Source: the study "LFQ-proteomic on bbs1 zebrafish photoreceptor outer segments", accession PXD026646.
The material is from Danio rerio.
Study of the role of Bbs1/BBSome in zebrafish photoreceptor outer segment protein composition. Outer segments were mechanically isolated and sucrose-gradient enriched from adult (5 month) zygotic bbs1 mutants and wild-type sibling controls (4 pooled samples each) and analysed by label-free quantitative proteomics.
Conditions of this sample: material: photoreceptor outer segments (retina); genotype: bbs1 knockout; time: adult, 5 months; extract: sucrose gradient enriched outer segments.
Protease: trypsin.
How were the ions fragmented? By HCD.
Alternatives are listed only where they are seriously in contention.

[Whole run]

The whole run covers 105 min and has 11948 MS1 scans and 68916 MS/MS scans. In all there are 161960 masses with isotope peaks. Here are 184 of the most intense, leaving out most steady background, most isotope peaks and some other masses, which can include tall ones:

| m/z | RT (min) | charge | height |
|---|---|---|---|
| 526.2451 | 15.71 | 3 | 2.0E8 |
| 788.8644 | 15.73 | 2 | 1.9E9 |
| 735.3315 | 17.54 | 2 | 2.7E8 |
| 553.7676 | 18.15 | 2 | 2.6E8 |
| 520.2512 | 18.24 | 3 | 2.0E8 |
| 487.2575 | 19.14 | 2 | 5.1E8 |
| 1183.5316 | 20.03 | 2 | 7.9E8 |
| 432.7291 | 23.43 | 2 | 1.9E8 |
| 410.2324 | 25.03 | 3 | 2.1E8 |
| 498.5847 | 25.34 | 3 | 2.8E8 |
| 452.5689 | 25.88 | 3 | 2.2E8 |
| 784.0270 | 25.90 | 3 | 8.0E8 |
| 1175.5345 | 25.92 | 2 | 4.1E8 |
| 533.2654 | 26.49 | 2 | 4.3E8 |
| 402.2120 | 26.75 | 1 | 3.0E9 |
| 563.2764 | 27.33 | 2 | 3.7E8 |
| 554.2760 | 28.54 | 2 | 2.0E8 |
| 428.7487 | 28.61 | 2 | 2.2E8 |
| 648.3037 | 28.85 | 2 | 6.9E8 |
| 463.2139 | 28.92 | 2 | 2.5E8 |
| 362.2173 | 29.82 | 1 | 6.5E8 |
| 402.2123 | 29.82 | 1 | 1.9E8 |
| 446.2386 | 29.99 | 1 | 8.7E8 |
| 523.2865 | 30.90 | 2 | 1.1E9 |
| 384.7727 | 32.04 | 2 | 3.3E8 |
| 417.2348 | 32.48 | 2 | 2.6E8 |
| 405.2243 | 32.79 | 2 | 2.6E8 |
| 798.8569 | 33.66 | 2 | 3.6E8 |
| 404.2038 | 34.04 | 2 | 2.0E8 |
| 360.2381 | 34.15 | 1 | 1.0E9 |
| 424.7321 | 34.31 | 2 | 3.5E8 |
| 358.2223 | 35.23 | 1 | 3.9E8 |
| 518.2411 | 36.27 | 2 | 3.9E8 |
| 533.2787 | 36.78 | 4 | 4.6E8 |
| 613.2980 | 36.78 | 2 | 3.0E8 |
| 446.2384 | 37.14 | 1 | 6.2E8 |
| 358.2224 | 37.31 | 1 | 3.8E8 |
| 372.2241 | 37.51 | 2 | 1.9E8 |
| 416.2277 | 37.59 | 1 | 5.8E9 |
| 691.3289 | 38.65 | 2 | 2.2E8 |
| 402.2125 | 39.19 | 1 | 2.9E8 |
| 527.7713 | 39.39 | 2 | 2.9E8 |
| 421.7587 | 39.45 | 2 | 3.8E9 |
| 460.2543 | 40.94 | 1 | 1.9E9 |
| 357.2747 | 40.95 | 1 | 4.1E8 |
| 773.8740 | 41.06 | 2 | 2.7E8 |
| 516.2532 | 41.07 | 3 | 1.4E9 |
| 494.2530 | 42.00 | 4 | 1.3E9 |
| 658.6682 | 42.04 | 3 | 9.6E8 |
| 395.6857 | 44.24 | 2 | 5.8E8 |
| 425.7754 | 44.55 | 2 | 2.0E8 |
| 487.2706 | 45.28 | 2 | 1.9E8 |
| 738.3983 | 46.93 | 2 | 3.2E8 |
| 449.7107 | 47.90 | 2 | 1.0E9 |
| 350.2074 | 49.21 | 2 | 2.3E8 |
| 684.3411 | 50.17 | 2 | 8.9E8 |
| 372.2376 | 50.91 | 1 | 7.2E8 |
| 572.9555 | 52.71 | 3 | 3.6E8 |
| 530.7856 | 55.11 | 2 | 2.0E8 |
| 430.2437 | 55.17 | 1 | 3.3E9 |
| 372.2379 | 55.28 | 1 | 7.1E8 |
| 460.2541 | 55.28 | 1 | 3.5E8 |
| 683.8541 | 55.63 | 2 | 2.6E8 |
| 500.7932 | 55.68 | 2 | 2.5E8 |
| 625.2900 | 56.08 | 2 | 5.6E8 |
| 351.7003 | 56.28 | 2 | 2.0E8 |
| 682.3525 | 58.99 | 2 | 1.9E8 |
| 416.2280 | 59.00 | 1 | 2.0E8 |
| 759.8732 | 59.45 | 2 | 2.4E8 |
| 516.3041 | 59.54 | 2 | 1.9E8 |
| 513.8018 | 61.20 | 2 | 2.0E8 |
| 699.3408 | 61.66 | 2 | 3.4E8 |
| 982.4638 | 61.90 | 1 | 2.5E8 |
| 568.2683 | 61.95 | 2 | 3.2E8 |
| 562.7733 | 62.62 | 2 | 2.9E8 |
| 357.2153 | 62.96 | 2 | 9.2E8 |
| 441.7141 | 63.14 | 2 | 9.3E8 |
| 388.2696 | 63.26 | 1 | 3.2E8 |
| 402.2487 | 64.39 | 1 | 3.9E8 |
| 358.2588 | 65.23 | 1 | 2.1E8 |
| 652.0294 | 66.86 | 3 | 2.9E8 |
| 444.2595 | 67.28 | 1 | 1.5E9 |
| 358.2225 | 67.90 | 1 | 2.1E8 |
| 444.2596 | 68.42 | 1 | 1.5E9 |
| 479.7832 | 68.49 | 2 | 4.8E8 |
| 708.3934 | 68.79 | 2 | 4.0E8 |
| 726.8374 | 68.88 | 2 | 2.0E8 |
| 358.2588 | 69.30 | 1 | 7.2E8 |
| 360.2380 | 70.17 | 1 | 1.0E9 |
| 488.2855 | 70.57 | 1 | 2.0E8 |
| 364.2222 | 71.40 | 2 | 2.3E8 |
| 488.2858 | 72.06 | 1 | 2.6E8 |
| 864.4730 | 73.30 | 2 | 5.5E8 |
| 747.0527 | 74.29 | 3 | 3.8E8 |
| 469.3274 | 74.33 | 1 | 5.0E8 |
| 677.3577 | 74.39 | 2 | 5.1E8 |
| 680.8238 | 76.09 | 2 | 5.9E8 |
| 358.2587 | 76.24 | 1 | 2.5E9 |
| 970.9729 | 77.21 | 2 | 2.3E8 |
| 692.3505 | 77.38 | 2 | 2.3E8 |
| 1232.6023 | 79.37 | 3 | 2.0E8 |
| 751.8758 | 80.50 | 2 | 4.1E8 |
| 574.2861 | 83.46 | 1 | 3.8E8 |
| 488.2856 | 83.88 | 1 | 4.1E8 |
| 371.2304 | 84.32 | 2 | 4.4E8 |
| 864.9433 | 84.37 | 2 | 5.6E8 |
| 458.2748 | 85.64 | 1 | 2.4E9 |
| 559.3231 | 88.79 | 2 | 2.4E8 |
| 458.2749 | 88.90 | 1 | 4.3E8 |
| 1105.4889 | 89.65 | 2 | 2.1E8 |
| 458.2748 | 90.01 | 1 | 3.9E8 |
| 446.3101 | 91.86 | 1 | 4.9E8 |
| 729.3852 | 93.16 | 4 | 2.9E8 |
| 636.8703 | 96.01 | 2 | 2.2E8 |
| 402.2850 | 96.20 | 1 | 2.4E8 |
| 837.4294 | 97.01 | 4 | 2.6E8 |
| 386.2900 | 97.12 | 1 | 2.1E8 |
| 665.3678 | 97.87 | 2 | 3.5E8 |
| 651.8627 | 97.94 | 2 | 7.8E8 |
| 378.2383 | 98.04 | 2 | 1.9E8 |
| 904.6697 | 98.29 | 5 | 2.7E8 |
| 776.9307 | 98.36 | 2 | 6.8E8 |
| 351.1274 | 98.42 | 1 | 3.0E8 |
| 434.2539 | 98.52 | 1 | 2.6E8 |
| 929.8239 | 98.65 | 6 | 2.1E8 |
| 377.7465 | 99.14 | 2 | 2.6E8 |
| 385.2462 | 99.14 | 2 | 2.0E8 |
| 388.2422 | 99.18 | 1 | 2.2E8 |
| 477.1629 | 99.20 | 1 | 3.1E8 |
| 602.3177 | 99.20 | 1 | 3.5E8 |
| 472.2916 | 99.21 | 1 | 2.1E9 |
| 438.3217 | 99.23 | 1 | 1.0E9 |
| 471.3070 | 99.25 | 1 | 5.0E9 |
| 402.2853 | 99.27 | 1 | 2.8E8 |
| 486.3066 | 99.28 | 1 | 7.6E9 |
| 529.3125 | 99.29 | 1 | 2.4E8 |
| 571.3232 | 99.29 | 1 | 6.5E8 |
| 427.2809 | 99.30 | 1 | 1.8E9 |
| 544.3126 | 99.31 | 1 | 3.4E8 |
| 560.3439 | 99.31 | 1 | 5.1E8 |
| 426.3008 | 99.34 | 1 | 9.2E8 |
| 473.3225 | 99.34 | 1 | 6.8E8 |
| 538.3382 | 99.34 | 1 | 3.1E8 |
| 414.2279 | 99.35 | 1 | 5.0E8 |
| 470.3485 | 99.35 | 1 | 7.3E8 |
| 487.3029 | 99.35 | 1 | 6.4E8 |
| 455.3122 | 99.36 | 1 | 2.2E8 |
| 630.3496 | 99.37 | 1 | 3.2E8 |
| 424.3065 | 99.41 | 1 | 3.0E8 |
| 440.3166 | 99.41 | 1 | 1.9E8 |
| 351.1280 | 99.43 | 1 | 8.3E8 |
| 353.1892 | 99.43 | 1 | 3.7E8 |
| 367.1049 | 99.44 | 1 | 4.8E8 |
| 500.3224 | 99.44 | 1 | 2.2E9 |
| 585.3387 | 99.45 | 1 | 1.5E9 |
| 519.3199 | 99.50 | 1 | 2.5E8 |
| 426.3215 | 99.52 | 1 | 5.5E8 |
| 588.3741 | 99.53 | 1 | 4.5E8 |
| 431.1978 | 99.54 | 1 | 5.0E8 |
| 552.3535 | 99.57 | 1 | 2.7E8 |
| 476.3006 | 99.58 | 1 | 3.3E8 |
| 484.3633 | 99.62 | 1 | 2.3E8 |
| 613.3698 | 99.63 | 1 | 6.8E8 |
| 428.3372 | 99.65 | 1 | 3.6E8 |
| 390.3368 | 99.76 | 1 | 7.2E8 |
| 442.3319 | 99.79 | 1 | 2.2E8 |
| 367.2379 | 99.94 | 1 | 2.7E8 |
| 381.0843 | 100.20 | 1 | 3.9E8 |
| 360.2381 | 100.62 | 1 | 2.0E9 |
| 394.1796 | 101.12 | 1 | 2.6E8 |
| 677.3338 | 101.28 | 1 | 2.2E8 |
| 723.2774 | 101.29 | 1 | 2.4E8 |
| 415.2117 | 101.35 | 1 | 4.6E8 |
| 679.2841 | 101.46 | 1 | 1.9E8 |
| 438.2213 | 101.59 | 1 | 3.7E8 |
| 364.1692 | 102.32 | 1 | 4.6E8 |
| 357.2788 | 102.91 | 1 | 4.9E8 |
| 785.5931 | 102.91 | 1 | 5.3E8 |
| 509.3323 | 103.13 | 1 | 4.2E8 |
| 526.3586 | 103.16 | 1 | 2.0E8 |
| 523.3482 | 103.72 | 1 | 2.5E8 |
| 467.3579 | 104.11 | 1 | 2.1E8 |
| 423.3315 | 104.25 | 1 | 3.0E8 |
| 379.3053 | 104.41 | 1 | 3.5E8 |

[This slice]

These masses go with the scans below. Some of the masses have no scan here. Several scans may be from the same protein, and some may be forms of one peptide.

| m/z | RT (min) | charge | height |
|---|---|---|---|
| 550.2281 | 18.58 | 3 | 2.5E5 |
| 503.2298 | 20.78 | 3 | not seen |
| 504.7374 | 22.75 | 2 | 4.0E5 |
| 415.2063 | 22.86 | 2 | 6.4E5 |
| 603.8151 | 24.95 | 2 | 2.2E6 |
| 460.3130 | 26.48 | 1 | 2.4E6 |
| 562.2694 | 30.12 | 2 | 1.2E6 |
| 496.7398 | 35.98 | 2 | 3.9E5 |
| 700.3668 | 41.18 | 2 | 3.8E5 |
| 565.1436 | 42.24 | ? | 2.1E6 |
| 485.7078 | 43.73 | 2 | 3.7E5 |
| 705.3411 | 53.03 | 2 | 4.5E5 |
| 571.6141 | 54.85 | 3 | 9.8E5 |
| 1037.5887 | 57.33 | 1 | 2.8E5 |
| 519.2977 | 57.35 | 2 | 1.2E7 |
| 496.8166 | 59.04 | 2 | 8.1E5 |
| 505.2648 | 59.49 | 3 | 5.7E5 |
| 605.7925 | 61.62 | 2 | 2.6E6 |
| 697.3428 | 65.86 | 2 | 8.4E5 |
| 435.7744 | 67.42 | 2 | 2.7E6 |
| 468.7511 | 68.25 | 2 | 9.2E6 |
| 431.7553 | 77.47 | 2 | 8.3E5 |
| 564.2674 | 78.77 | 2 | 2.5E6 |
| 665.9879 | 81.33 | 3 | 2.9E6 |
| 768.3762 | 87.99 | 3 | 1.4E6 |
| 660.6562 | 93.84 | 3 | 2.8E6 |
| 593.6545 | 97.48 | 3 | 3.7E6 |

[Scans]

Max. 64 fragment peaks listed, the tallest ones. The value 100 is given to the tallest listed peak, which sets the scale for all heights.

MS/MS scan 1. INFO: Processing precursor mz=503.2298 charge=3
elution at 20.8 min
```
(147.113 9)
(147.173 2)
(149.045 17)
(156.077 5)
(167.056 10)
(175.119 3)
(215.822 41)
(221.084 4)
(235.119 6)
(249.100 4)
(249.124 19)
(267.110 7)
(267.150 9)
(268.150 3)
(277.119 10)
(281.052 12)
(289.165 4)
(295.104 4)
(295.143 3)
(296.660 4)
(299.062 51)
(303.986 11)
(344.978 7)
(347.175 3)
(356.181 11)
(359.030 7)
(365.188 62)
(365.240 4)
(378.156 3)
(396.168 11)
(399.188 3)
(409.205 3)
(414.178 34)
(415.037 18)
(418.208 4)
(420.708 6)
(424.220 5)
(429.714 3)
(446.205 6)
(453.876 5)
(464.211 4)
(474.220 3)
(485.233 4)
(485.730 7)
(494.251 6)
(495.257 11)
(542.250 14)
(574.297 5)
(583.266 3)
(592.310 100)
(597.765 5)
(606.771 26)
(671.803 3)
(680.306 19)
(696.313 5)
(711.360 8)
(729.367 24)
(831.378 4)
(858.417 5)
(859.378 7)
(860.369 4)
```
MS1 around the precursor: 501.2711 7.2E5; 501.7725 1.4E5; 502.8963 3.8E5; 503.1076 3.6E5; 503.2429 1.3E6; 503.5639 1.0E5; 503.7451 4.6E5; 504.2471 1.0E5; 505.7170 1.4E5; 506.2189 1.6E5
Suggested sequence: FFEHERENENR selected as M+1 - strong, 90%
What each peak is: 175.119 = y1 | 289.165 = y2 | 418.208 = y3 | 409.205 = y6^2+ | 542.250 = y8^2+ | 606.771 = y9^2+ | 680.306 = y10^2+ | 453.876 = y10^3+ | 295.143 = b2 | 597.765 = y9-18^2+ | 671.803 = y10-17^2+ | 267.150 = a2

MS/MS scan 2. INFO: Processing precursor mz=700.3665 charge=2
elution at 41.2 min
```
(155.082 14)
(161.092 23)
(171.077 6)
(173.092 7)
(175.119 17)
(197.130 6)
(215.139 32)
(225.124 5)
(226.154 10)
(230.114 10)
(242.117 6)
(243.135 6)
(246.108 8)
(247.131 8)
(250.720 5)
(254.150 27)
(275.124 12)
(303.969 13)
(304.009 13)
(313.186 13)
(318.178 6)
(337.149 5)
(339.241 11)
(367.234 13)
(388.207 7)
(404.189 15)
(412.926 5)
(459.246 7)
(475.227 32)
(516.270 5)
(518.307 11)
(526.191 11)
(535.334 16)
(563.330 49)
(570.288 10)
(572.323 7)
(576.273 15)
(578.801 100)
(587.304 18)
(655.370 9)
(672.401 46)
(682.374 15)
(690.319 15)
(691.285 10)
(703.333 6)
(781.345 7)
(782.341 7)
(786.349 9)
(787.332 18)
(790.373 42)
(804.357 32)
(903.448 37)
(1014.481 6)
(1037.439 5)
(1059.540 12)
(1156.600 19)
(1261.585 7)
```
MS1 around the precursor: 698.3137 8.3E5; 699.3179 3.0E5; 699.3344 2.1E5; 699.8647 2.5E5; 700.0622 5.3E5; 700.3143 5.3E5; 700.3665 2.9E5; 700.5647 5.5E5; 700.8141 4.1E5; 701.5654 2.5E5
Suggested sequence: EIPGVISQQENGK selected as M+1 - very strong, 99%
What each peak is: 318.178 = y3 | 703.333 = y6 | 790.373 = y7 | 903.448 = y8 | 1059.540 = y10 | 1156.600 = y11 | 578.801 = y11^2+ | 243.135 = b2 | 570.288 = y11-17^2+ | 225.124 = b2-18 | 215.139 = a2 | 254.150 = internal PGV | 367.234 = internal IPGV

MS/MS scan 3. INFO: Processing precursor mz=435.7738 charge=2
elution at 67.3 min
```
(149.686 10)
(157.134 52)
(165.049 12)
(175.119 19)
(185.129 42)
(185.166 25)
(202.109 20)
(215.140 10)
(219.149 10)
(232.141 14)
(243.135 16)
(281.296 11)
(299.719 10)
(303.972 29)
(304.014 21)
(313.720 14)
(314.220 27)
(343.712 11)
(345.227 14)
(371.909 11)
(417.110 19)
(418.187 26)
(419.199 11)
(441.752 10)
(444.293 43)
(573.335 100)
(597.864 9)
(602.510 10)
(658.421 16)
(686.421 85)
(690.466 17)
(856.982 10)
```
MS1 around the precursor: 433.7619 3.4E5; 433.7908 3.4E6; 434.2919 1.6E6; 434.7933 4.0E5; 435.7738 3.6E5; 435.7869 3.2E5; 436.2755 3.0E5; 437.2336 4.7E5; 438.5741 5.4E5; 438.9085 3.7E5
Suggested sequence: ALIEVLGR - very strong, 99%
What each peak is: 175.119 = y1 | 232.141 = y2 | 345.227 = y3 | 444.293 = y4 | 573.335 = y5 | 686.421 = y6 | 343.712 = y6^2+ | 185.129 = b2 | 157.134 = a2 | 215.140 = internal IE-28 | 243.135 = internal IE

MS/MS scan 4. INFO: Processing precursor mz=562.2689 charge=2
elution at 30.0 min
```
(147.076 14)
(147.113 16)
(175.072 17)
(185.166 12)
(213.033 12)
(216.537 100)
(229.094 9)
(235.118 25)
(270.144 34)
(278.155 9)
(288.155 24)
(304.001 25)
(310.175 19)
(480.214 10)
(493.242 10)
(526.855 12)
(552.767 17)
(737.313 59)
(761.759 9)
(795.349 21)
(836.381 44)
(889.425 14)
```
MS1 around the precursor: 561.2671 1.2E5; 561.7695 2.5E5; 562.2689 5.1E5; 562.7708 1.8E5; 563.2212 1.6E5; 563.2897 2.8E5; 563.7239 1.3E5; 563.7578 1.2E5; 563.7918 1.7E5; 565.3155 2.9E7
Suggested sequence: SSLVEQSDMK - very strong, 99%
What each peak is: 147.113 = y1 | 278.155 = y2 | 480.214 = y4 | 737.313 = y6 | 836.381 = y7 | 175.072 = b2 | 288.155 = b3 | 270.144 = b3-18 | 147.076 = a2

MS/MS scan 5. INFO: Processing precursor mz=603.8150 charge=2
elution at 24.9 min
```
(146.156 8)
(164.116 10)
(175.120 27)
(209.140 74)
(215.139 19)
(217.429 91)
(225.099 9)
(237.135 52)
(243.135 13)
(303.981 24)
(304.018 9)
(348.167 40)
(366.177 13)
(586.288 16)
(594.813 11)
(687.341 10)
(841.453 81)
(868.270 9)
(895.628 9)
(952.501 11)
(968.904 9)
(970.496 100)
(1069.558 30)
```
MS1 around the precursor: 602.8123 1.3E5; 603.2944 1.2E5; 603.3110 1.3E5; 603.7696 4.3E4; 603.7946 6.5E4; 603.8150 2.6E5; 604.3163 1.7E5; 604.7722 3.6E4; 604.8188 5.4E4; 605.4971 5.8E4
Suggested sequence: HVEPNNEVIR - strong, 90%
What each peak is: 175.120 = y1 | 841.453 = y7 | 970.496 = y8 | 1069.558 = y9 | 237.135 = b2 | 366.177 = b3 | 348.167 = b3-18 | 209.140 = a2 | 594.813 = precursor-18^2+

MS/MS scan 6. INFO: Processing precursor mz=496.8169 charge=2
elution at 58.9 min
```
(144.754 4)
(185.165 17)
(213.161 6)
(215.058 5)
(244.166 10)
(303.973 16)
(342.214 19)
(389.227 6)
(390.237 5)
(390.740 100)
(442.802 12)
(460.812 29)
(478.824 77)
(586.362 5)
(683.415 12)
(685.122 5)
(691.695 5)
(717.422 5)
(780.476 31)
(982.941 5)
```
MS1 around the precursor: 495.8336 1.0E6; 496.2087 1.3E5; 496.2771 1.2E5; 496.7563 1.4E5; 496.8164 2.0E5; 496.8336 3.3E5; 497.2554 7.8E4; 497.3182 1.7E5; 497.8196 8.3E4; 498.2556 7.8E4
Suggested sequence: IVPPQGILR - moderate, 75%; or something unlisted - very weak, 25%
What each peak is: 586.362 = y5 | 683.415 = y6 | 342.214 = y6^2+ | 780.476 = y7 | 390.740 = y7^2+ | 213.161 = b2 | 185.165 = a2

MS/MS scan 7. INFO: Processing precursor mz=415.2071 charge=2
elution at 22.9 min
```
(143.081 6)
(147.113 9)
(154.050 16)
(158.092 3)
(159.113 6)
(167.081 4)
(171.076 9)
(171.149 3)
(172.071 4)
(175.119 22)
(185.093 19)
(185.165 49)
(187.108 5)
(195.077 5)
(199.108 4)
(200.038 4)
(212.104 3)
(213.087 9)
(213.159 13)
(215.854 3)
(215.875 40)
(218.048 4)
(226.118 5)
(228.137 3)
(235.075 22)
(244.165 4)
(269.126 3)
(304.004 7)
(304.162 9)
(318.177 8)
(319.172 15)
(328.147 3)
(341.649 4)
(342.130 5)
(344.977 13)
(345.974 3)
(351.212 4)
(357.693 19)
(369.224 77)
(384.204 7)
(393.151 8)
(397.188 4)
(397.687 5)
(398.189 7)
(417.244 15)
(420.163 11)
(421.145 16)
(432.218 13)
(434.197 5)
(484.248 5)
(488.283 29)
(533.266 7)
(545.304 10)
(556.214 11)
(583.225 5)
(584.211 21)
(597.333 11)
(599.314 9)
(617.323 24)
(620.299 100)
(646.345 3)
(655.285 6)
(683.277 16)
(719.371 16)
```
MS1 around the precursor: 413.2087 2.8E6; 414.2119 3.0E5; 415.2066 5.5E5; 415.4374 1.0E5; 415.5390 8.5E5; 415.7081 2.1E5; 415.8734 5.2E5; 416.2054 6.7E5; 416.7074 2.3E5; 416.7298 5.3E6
Suggested sequence: DPEALER - very strong, 99%
What each peak is: 175.119 = y1 | 304.162 = y2 | 417.244 = y3 | 488.283 = y4 | 617.323 = y5 | 357.693 = y6^2+ | 213.087 = b2 | 342.130 = b3 | 655.285 = b6 | 158.092 = y1-17 | 599.314 = y5-18 | 195.077 = b2-18 | 185.093 = a2

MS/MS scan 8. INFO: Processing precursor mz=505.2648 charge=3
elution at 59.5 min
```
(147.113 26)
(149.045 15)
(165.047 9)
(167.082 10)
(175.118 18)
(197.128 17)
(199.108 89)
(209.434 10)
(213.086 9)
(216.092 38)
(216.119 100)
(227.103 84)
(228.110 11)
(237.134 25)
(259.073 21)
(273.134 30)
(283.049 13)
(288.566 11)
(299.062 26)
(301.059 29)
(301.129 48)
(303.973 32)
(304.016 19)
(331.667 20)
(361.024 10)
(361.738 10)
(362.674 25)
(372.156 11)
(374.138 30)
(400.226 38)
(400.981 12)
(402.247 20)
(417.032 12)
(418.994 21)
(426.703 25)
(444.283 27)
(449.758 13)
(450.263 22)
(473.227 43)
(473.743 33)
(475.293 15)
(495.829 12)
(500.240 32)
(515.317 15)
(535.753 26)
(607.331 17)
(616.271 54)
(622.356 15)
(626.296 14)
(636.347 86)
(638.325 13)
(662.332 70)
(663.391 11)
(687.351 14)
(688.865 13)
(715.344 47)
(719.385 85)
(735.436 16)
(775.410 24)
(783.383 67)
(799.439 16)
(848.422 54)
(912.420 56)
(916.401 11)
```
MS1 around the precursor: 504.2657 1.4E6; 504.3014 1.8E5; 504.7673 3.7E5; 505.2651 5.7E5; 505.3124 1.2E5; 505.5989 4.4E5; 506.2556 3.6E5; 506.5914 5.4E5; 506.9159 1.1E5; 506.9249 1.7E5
Suggested sequence: HYSLDVHFAPTVK - very strong, 99%
What each peak is: 147.113 = y1 | 444.283 = y4 | 515.317 = y5 | 799.439 = y7 | 400.226 = y7^2+ | 449.758 = y8^2+ | 607.331 = y11^2+ | 688.865 = y12^2+ | 301.129 = b2 | 616.271 = b5 | 715.344 = b6 | 426.703 = b7^2+ | 500.240 = b8^2+ | 535.753 = b9^2+ | 273.134 = a2

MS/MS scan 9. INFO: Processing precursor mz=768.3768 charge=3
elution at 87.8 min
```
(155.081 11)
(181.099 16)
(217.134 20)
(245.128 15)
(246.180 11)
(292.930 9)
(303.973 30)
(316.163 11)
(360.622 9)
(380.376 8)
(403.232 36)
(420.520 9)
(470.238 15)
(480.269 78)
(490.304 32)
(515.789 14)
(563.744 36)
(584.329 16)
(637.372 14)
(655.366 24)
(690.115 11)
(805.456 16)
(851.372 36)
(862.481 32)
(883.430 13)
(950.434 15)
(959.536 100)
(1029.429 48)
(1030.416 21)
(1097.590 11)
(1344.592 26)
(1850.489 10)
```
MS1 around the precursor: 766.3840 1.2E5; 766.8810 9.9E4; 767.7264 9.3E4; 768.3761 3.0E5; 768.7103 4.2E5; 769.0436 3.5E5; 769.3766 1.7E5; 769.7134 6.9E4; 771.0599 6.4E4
Suggested sequence: YQVEHENEPFAPGPAFPFVK - strong, 90%
What each peak is: 246.180 = y2 | 490.304 = y4 | 637.372 = y5 | 805.456 = y7 | 403.232 = y7^2+ | 862.481 = y8 | 959.536 = y9 | 480.269 = y9^2+ | 515.789 = y10^2+ | 1029.429 = b8 | 563.744 = b9^2+ | 1344.592 = b11 | 883.430 = y16-18^2+ | 155.081 = internal PG | 217.134 = internal PF-28 | 245.128 = internal PF | 316.163 = internal PFA | 470.238 = internal PFAPG

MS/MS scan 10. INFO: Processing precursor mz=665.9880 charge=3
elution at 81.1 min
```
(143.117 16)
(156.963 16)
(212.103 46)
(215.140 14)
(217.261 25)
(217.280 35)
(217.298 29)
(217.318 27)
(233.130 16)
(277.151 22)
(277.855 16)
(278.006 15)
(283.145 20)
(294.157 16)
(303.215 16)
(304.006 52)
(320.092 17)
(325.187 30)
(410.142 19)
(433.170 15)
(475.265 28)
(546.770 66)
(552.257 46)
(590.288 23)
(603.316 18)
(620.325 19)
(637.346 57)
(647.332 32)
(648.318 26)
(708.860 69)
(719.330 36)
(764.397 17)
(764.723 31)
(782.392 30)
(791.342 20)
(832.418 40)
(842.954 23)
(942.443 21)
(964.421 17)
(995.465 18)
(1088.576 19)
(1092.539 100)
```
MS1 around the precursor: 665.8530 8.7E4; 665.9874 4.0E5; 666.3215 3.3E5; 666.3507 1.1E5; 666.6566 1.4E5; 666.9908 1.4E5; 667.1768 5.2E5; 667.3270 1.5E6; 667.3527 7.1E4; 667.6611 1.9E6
Suggested sequence: LGM[Oxidation]DFPNLPYLEDGDRK - very strong, 99%
What each peak is: 303.215 = y2 | 475.265 = y4 | 590.288 = y5 | 719.330 = y6 | 832.418 = y7 | 995.465 = y8 | 1092.539 = y9 | 546.770 = y9^2+ | 603.316 = y10^2+ | 708.860 = y12^2+ | 782.392 = y13^2+ | 433.170 = b4 | 791.342 = b7 | 143.117 = a2 | 212.103 = internal PN | 320.092 = internal GM[Oxidation]D | 325.187 = internal PNL | 410.142 = internal M[Oxidation]DF

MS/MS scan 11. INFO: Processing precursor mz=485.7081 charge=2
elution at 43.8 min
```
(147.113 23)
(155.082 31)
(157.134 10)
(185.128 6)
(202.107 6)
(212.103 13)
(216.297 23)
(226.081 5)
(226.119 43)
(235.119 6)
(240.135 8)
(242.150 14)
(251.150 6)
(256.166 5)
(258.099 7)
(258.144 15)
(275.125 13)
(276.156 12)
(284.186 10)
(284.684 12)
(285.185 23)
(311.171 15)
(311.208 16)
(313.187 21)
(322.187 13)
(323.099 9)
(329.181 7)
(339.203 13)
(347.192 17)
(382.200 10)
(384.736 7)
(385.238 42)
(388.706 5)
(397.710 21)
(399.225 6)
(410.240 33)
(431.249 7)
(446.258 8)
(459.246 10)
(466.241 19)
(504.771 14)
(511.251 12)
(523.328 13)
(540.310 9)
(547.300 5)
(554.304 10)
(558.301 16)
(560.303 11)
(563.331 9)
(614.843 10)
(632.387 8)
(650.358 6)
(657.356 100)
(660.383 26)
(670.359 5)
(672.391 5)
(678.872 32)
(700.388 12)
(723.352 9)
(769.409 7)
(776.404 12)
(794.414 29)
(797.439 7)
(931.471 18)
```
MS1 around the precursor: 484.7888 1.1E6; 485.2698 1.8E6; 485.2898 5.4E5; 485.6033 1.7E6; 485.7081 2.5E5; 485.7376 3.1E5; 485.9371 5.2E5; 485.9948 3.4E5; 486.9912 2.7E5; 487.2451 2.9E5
Suggested sequence: SC[Carbamidomethyl]WFNEK - strong, 90%
What each peak is: 147.113 = y1 | 276.156 = y2 | 723.352 = y5 | 258.144 = y2-18

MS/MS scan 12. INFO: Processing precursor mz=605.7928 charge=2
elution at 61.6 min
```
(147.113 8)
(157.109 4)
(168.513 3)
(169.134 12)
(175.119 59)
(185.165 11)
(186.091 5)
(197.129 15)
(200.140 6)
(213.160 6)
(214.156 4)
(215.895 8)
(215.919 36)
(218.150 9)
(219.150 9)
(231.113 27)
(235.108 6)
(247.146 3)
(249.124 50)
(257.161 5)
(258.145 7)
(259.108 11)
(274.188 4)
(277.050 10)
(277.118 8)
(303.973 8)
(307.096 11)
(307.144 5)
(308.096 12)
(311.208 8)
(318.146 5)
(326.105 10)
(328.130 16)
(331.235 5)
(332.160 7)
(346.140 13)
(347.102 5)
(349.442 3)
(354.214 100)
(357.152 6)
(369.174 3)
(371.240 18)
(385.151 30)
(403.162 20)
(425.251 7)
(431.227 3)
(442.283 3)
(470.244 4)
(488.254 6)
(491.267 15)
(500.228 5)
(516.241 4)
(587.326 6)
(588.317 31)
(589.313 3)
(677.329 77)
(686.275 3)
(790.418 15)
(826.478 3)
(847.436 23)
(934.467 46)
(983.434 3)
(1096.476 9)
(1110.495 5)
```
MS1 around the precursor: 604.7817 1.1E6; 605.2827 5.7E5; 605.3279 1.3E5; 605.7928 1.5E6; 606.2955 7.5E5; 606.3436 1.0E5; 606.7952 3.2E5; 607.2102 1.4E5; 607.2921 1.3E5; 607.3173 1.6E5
Suggested sequence: EFSGLADC[Carbamidomethyl]LAK - very strong, 99%
What each peak is: 147.113 = y1 | 218.150 = y2 | 331.235 = y3 | 491.267 = y4 | 677.329 = y6 | 790.418 = y7 | 847.436 = y8 | 934.467 = y9 | 277.118 = b2 | 200.140 = y2-18 | 259.108 = b2-18 | 346.140 = b3-18 | 403.162 = b4-18 | 516.241 = b5-18 | 249.124 = a2 | 258.145 = internal SGL | 347.102 = internal ADC[Carbamidomethyl]

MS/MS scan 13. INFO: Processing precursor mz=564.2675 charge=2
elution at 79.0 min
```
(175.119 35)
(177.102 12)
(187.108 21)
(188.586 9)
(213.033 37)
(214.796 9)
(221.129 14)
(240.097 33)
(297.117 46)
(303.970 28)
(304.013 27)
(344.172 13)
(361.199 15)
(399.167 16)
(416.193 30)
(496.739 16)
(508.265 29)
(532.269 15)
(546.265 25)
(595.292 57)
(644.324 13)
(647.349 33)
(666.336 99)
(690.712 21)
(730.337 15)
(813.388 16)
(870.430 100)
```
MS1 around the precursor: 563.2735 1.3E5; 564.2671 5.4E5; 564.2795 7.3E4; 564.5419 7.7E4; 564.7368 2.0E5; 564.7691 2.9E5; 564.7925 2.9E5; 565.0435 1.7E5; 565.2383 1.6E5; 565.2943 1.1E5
Suggested sequence: EQGFASFWR - very strong, 99%
What each peak is: 175.119 = y1 | 361.199 = y2 | 508.265 = y3 | 595.292 = y4 | 666.336 = y5 | 870.430 = y7 | 344.172 = y2-17 | 240.097 = b2-18 | 297.117 = b3-18

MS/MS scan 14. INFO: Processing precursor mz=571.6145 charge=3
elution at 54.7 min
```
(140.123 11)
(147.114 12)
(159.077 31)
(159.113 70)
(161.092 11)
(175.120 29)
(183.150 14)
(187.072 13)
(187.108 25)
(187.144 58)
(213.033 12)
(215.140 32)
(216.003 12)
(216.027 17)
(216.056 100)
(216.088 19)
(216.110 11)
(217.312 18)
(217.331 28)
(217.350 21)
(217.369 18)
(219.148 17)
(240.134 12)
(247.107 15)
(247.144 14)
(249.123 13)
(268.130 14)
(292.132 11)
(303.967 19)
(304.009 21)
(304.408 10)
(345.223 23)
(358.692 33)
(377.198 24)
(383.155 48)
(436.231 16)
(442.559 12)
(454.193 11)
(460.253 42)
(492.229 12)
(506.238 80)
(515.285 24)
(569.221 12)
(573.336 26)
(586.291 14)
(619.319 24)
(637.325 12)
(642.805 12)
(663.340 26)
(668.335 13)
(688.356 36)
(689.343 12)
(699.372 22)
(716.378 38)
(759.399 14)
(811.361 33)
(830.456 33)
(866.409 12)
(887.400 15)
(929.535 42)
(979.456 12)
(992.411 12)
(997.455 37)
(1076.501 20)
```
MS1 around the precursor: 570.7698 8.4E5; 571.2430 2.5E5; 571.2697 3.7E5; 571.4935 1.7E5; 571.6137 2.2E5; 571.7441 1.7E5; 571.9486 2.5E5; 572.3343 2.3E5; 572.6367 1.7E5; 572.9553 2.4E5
Suggested sequence: SVLEHAGTSDPIEAMR - very strong, 99%
What each peak is: 175.120 = y1 | 377.198 = y3 | 506.238 = y4 | 619.319 = y5 | 716.378 = y6 | 358.692 = y6^2+ | 1076.501 = y10 | 642.805 = y12^2+ | 187.108 = b2 | 637.325 = b6 | 997.455 = b10 | 979.456 = b10-18 | 159.113 = a2

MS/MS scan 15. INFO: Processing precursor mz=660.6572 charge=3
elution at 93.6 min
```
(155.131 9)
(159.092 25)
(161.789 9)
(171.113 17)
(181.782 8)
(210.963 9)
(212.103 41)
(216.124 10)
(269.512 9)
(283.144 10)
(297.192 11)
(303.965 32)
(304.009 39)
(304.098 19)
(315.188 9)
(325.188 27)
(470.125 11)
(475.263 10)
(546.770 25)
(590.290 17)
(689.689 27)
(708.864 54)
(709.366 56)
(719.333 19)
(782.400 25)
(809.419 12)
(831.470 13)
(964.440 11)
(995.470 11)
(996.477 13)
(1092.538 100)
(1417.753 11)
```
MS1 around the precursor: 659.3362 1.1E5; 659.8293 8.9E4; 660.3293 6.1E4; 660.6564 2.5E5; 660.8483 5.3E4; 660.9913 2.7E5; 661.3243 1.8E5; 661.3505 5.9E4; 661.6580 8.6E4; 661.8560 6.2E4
Relative to scan 10, this peptide measures about 15.99 Da lighter. Shared peaks include scan 10's y4, y5, y6, y8, y9, y9^2+, y12^2+ and y13^2+.
Suggested sequence: LGMDFPNLPYLEDGDRK - very strong, 99%
What each peak is: 475.263 = y4 | 590.290 = y5 | 719.333 = y6 | 995.470 = y8 | 1092.538 = y9 | 546.770 = y9^2+ | 708.864 = y12^2+ | 782.400 = y13^2+ | 171.113 = b2 | 304.098 = internal GMD | 325.188 = internal PNL | 709.366 = y12^2+ 13C | 996.477 = y8 13C

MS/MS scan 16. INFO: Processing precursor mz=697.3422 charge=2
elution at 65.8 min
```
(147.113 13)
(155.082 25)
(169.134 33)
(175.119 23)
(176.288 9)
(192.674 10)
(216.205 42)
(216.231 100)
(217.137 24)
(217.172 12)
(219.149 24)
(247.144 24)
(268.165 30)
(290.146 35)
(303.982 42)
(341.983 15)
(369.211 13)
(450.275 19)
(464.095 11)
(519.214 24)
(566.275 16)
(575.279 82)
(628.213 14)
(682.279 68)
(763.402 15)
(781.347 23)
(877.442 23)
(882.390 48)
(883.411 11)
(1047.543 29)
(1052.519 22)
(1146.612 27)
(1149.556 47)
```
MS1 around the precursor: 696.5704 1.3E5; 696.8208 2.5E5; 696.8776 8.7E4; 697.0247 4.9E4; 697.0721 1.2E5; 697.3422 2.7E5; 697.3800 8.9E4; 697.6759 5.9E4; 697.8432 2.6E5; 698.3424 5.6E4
Suggested sequence: LMPGLTVYGGDDR - very strong, 99%
What each peak is: 175.119 = y1 | 290.146 = y2 | 519.214 = y5 | 682.279 = y6 | 781.347 = y7 | 882.390 = y8 | 1149.556 = y11 | 575.279 = y11^2+ | 566.275 = y11-18^2+ | 217.137 = a2 | 155.082 = internal PG | 268.165 = internal PGL | 369.211 = internal PGLT

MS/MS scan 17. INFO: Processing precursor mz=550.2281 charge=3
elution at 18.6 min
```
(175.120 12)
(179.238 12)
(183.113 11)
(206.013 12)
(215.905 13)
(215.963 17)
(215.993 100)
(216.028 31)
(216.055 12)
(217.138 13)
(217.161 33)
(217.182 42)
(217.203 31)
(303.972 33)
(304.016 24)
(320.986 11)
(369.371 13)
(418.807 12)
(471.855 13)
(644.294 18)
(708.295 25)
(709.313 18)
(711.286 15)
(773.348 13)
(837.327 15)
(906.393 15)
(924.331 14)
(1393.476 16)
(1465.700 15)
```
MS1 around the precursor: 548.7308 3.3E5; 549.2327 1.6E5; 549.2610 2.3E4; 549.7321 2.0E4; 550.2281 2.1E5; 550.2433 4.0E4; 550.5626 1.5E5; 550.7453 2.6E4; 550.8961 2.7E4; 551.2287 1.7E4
Suggested sequence: HNLC[Carbamidomethyl]GETEEEQM[Oxidation]R - strong, 90%
What each peak is: 175.120 = y1 | 708.295 = y5 | 837.327 = y6 | 711.286 = b6 | 773.348 = y6-64

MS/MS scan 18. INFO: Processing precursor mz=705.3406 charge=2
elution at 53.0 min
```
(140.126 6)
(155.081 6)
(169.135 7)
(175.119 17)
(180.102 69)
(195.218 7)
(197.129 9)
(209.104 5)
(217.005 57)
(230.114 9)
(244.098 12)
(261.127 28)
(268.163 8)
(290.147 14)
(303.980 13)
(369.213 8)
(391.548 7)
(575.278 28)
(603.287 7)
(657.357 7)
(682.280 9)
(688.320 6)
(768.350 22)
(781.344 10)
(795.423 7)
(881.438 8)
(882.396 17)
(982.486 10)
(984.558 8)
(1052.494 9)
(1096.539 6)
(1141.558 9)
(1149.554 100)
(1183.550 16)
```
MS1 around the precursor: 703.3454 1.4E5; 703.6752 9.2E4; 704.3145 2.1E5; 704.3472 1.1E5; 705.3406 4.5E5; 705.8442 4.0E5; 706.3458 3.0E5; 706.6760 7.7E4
Compared with scan 16, this peptide measures about 16.00 Da heavier. Shared peaks include scan 16's y1, y2, y6, y7, y8, y11 and y11^2+.
Suggested sequence: LM[Oxidation]PGLTVYGGDDR - very strong, 99%
What each peak is: 175.119 = y1 | 290.147 = y2 | 682.280 = y6 | 781.344 = y7 | 882.396 = y8 | 1052.494 = y10 | 1149.554 = y11 | 575.278 = y11^2+ | 261.127 = b2 | 197.129 = b2-64 | 155.081 = internal PG | 369.213 = internal PGLT

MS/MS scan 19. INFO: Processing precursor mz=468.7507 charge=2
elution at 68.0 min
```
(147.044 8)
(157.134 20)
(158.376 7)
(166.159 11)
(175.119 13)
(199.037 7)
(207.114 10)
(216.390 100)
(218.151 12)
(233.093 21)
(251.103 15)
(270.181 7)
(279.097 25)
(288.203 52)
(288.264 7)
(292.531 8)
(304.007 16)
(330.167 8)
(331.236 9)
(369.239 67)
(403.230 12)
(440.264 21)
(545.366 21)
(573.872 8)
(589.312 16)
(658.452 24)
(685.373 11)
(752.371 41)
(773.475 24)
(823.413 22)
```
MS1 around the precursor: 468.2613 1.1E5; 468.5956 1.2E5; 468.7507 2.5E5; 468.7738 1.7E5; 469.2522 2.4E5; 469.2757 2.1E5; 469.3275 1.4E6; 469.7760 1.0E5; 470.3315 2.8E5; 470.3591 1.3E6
Suggested sequence: LAYWDIR - very strong, 99%
What each peak is: 175.119 = y1 | 288.203 = y2 | 403.230 = y3 | 589.312 = y4 | 752.371 = y5 | 823.413 = y6 | 157.134 = a2
Apparently also in the isolation window: YDITLLAK/2 at m/z 468.77, with 218.151 = y2 | 279.097 = b2 | 331.236 = y3 | 545.366 = y5 | 658.452 = y6 | 773.475 = y7

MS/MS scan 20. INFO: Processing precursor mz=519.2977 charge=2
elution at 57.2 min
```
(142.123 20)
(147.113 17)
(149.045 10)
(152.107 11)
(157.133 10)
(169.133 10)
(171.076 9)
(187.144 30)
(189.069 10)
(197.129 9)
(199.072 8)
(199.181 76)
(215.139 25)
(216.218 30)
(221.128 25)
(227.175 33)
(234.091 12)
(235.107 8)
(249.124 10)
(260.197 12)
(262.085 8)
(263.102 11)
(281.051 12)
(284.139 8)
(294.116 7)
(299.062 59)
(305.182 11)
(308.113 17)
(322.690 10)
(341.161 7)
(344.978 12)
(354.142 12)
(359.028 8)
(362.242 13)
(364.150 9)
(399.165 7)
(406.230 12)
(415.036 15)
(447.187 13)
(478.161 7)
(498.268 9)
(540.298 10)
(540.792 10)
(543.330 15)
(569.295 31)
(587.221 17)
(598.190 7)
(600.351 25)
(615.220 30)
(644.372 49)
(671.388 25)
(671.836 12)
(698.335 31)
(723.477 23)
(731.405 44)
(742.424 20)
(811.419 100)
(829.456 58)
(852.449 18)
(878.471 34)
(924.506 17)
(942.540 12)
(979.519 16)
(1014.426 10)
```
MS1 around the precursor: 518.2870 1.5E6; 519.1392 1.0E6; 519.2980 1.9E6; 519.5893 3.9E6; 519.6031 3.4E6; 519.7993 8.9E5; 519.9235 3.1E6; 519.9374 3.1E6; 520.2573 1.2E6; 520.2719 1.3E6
Suggested sequence: LLLEYTGTK - very strong, 99%
What each peak is: 147.113 = y1 | 305.182 = y3 | 406.230 = y4 | 569.295 = y5 | 698.335 = y6 | 811.419 = y7 | 924.506 = y8 | 227.175 = b2 | 341.161 = y6-17^2+ | 199.181 = a2
Apparently also in the isolation window: C[Carbamidomethyl]TTDHISAAGPWLK/3 at m/z 519.59, with 260.197 = y2 | 262.085 = b2 | 478.161 = b4 | 543.330 = y4 | 600.351 = y5 | 615.220 = b5 | 671.388 = y6 | 742.424 = y7 | 829.456 = y8 | 942.540 = y9 | 1014.426 = b10

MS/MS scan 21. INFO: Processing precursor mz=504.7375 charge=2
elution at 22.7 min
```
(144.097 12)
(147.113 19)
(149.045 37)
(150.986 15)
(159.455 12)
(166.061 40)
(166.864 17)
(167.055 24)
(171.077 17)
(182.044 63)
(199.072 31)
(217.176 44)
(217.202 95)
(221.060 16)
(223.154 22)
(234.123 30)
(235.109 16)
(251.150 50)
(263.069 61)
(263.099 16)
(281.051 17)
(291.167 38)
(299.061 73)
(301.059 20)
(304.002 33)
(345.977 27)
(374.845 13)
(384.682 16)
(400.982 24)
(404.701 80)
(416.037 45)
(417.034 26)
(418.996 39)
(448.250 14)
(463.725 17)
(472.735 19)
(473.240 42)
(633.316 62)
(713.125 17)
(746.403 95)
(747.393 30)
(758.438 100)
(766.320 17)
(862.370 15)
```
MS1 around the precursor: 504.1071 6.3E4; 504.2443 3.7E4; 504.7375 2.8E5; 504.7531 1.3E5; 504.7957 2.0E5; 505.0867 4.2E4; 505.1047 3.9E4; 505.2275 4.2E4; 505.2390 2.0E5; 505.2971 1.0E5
Suggested sequence: DM[Oxidation]LENVGSK - strong, 95%
What each peak is: 147.113 = y1 | 291.167 = y3 | 633.316 = y6 | 746.403 = y7 | 263.069 = b2 | 862.370 = b8 | 199.072 = b2-64 | 472.735 = precursor-64^2+

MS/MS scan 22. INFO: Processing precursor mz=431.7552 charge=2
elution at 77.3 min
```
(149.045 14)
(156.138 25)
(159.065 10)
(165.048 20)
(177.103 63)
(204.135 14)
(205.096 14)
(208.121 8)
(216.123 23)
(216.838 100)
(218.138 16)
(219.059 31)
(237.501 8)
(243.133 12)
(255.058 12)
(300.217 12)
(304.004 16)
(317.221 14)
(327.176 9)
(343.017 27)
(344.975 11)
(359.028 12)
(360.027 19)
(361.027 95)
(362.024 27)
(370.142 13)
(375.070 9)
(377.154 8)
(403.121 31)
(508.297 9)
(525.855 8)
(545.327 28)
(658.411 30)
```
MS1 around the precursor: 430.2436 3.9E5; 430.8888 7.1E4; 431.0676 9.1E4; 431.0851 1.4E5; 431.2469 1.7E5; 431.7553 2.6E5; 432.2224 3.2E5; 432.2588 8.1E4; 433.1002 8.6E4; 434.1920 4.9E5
Suggested sequence: GFLEVLGK - very strong, 98%
What each peak is: 204.135 = y2 | 317.221 = y3 | 545.327 = y5 | 658.411 = y6 | 205.096 = b2 | 177.103 = a2

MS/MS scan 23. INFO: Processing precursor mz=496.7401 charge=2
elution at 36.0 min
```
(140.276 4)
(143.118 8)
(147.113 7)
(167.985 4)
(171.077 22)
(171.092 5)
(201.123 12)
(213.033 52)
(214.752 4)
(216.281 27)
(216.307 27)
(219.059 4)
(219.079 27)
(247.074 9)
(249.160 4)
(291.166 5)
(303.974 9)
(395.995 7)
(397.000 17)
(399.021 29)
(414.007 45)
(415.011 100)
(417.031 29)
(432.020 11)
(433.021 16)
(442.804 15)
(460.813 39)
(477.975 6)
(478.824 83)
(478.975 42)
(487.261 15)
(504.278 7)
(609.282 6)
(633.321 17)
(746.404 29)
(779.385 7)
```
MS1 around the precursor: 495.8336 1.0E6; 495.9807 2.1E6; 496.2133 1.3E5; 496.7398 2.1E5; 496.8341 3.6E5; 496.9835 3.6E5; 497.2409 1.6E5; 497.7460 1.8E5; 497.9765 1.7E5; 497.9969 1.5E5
Against scan 21, this peptide measures about 15.99 Da lighter. Shared peaks include that scan's y1, y3, y6 and y7. Shifted by that mass: that scan's b2 to 247.074.
Suggested sequence: DMLENVGSK - strong, 90%
What each peak is: 147.113 = y1 | 291.166 = y3 | 504.278 = y5 | 633.321 = y6 | 746.404 = y7 | 247.074 = b2 | 219.079 = a2

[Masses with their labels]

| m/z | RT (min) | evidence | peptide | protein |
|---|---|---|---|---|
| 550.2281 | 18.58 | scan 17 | HNLC[Carbamidomethyl]GETEEEQM[Oxidation]R | gstm.1 |
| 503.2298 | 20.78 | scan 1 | FFEHERENENR selected as M+1 | nt5c1aa |
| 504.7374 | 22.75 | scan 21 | DM[Oxidation]LENVGSK | nt5c1aa |
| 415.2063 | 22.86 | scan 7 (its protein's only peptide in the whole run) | DPEALER | svip (rests on one peptide) |
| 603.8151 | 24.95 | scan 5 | HVEPNNEVIR | hagh |
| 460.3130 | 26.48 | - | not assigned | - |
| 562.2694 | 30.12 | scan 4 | SSLVEQSDMK | hagh |
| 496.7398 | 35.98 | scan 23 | DMLENVGSK | nt5c1aa |
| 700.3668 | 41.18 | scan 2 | EIPGVISQQENGK selected as M+1 | cadm4 |
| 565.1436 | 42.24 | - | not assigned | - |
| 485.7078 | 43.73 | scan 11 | SC[Carbamidomethyl]WFNEK | gstm.1 |
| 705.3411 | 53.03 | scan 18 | LM[Oxidation]PGLTVYGGDDR | hagh |
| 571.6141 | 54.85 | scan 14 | SVLEHAGTSDPIEAMR | hagh |
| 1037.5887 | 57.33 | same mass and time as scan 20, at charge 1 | LLLEYTGTK | gstm.1 |
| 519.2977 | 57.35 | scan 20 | LLLEYTGTK | gstm.1 |
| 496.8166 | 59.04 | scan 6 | IVPPQGILR (uncertain) | cadm4, if the peptide is right |
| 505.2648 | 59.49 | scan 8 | HYSLDVHFAPTVK | cadm4 |
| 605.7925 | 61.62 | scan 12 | EFSGLADC[Carbamidomethyl]LAK | slc25a6 |
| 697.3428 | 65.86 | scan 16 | LMPGLTVYGGDDR | hagh |
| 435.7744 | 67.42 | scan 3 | ALIEVLGR | hagh |
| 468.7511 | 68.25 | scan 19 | LAYWDIR | gstm.1 |
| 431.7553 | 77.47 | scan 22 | GFLEVLGK | nt5c1aa |
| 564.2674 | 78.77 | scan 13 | EQGFASFWR | slc25a6 |
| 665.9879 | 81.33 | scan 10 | LGM[Oxidation]DFPNLPYLEDGDRK | gstm.1 |
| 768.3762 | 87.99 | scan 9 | YQVEHENEPFAPGPAFPFVK | nt5c1aa |
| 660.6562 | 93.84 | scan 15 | LGMDFPNLPYLEDGDRK | gstm.1 |
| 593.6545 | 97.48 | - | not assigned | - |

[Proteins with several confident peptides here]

- Scans 1, 9, 21, 22 and 23: 4 peptides of 5'-nucleotidase, cytosolic IAa (nt5c1aa, A0A286Y9C9). These scans cover residues 37-45, 101-120, 252-262 and 271-278 of its 384 residues.
- Scans 2 and 8: 2 peptides of Cell adhesion molecule 4 isoform X1 (cadm4, A0AC58HGB3). These scans cover residues 180-192 and 230-242 of its 425 residues. Scan 6 may belong here too.
- Scans 3, 4, 5, 14, 16 and 18: 5 peptides of Hydroxyacylglutathione hydrolase, mitochondrial (hagh, Q6P963). These scans cover residues 36-45, 112-124, 198-205, 228-237 and 274-289 of its 303 residues.
- Scans 10, 11, 15, 17, 19 and 20: 5 peptides of glutathione transferase (gstm.1, Q6PFJ6). These scans cover residues 5-11, 19-27, 44-50, 53-69 and 84-96 of its 219 residues.
- Scans 12 and 13: 2 peptides of ADP/ATP translocase (slc25a6, B0S730). These scans cover residues 64-72 and 153-163 of its 298 residues.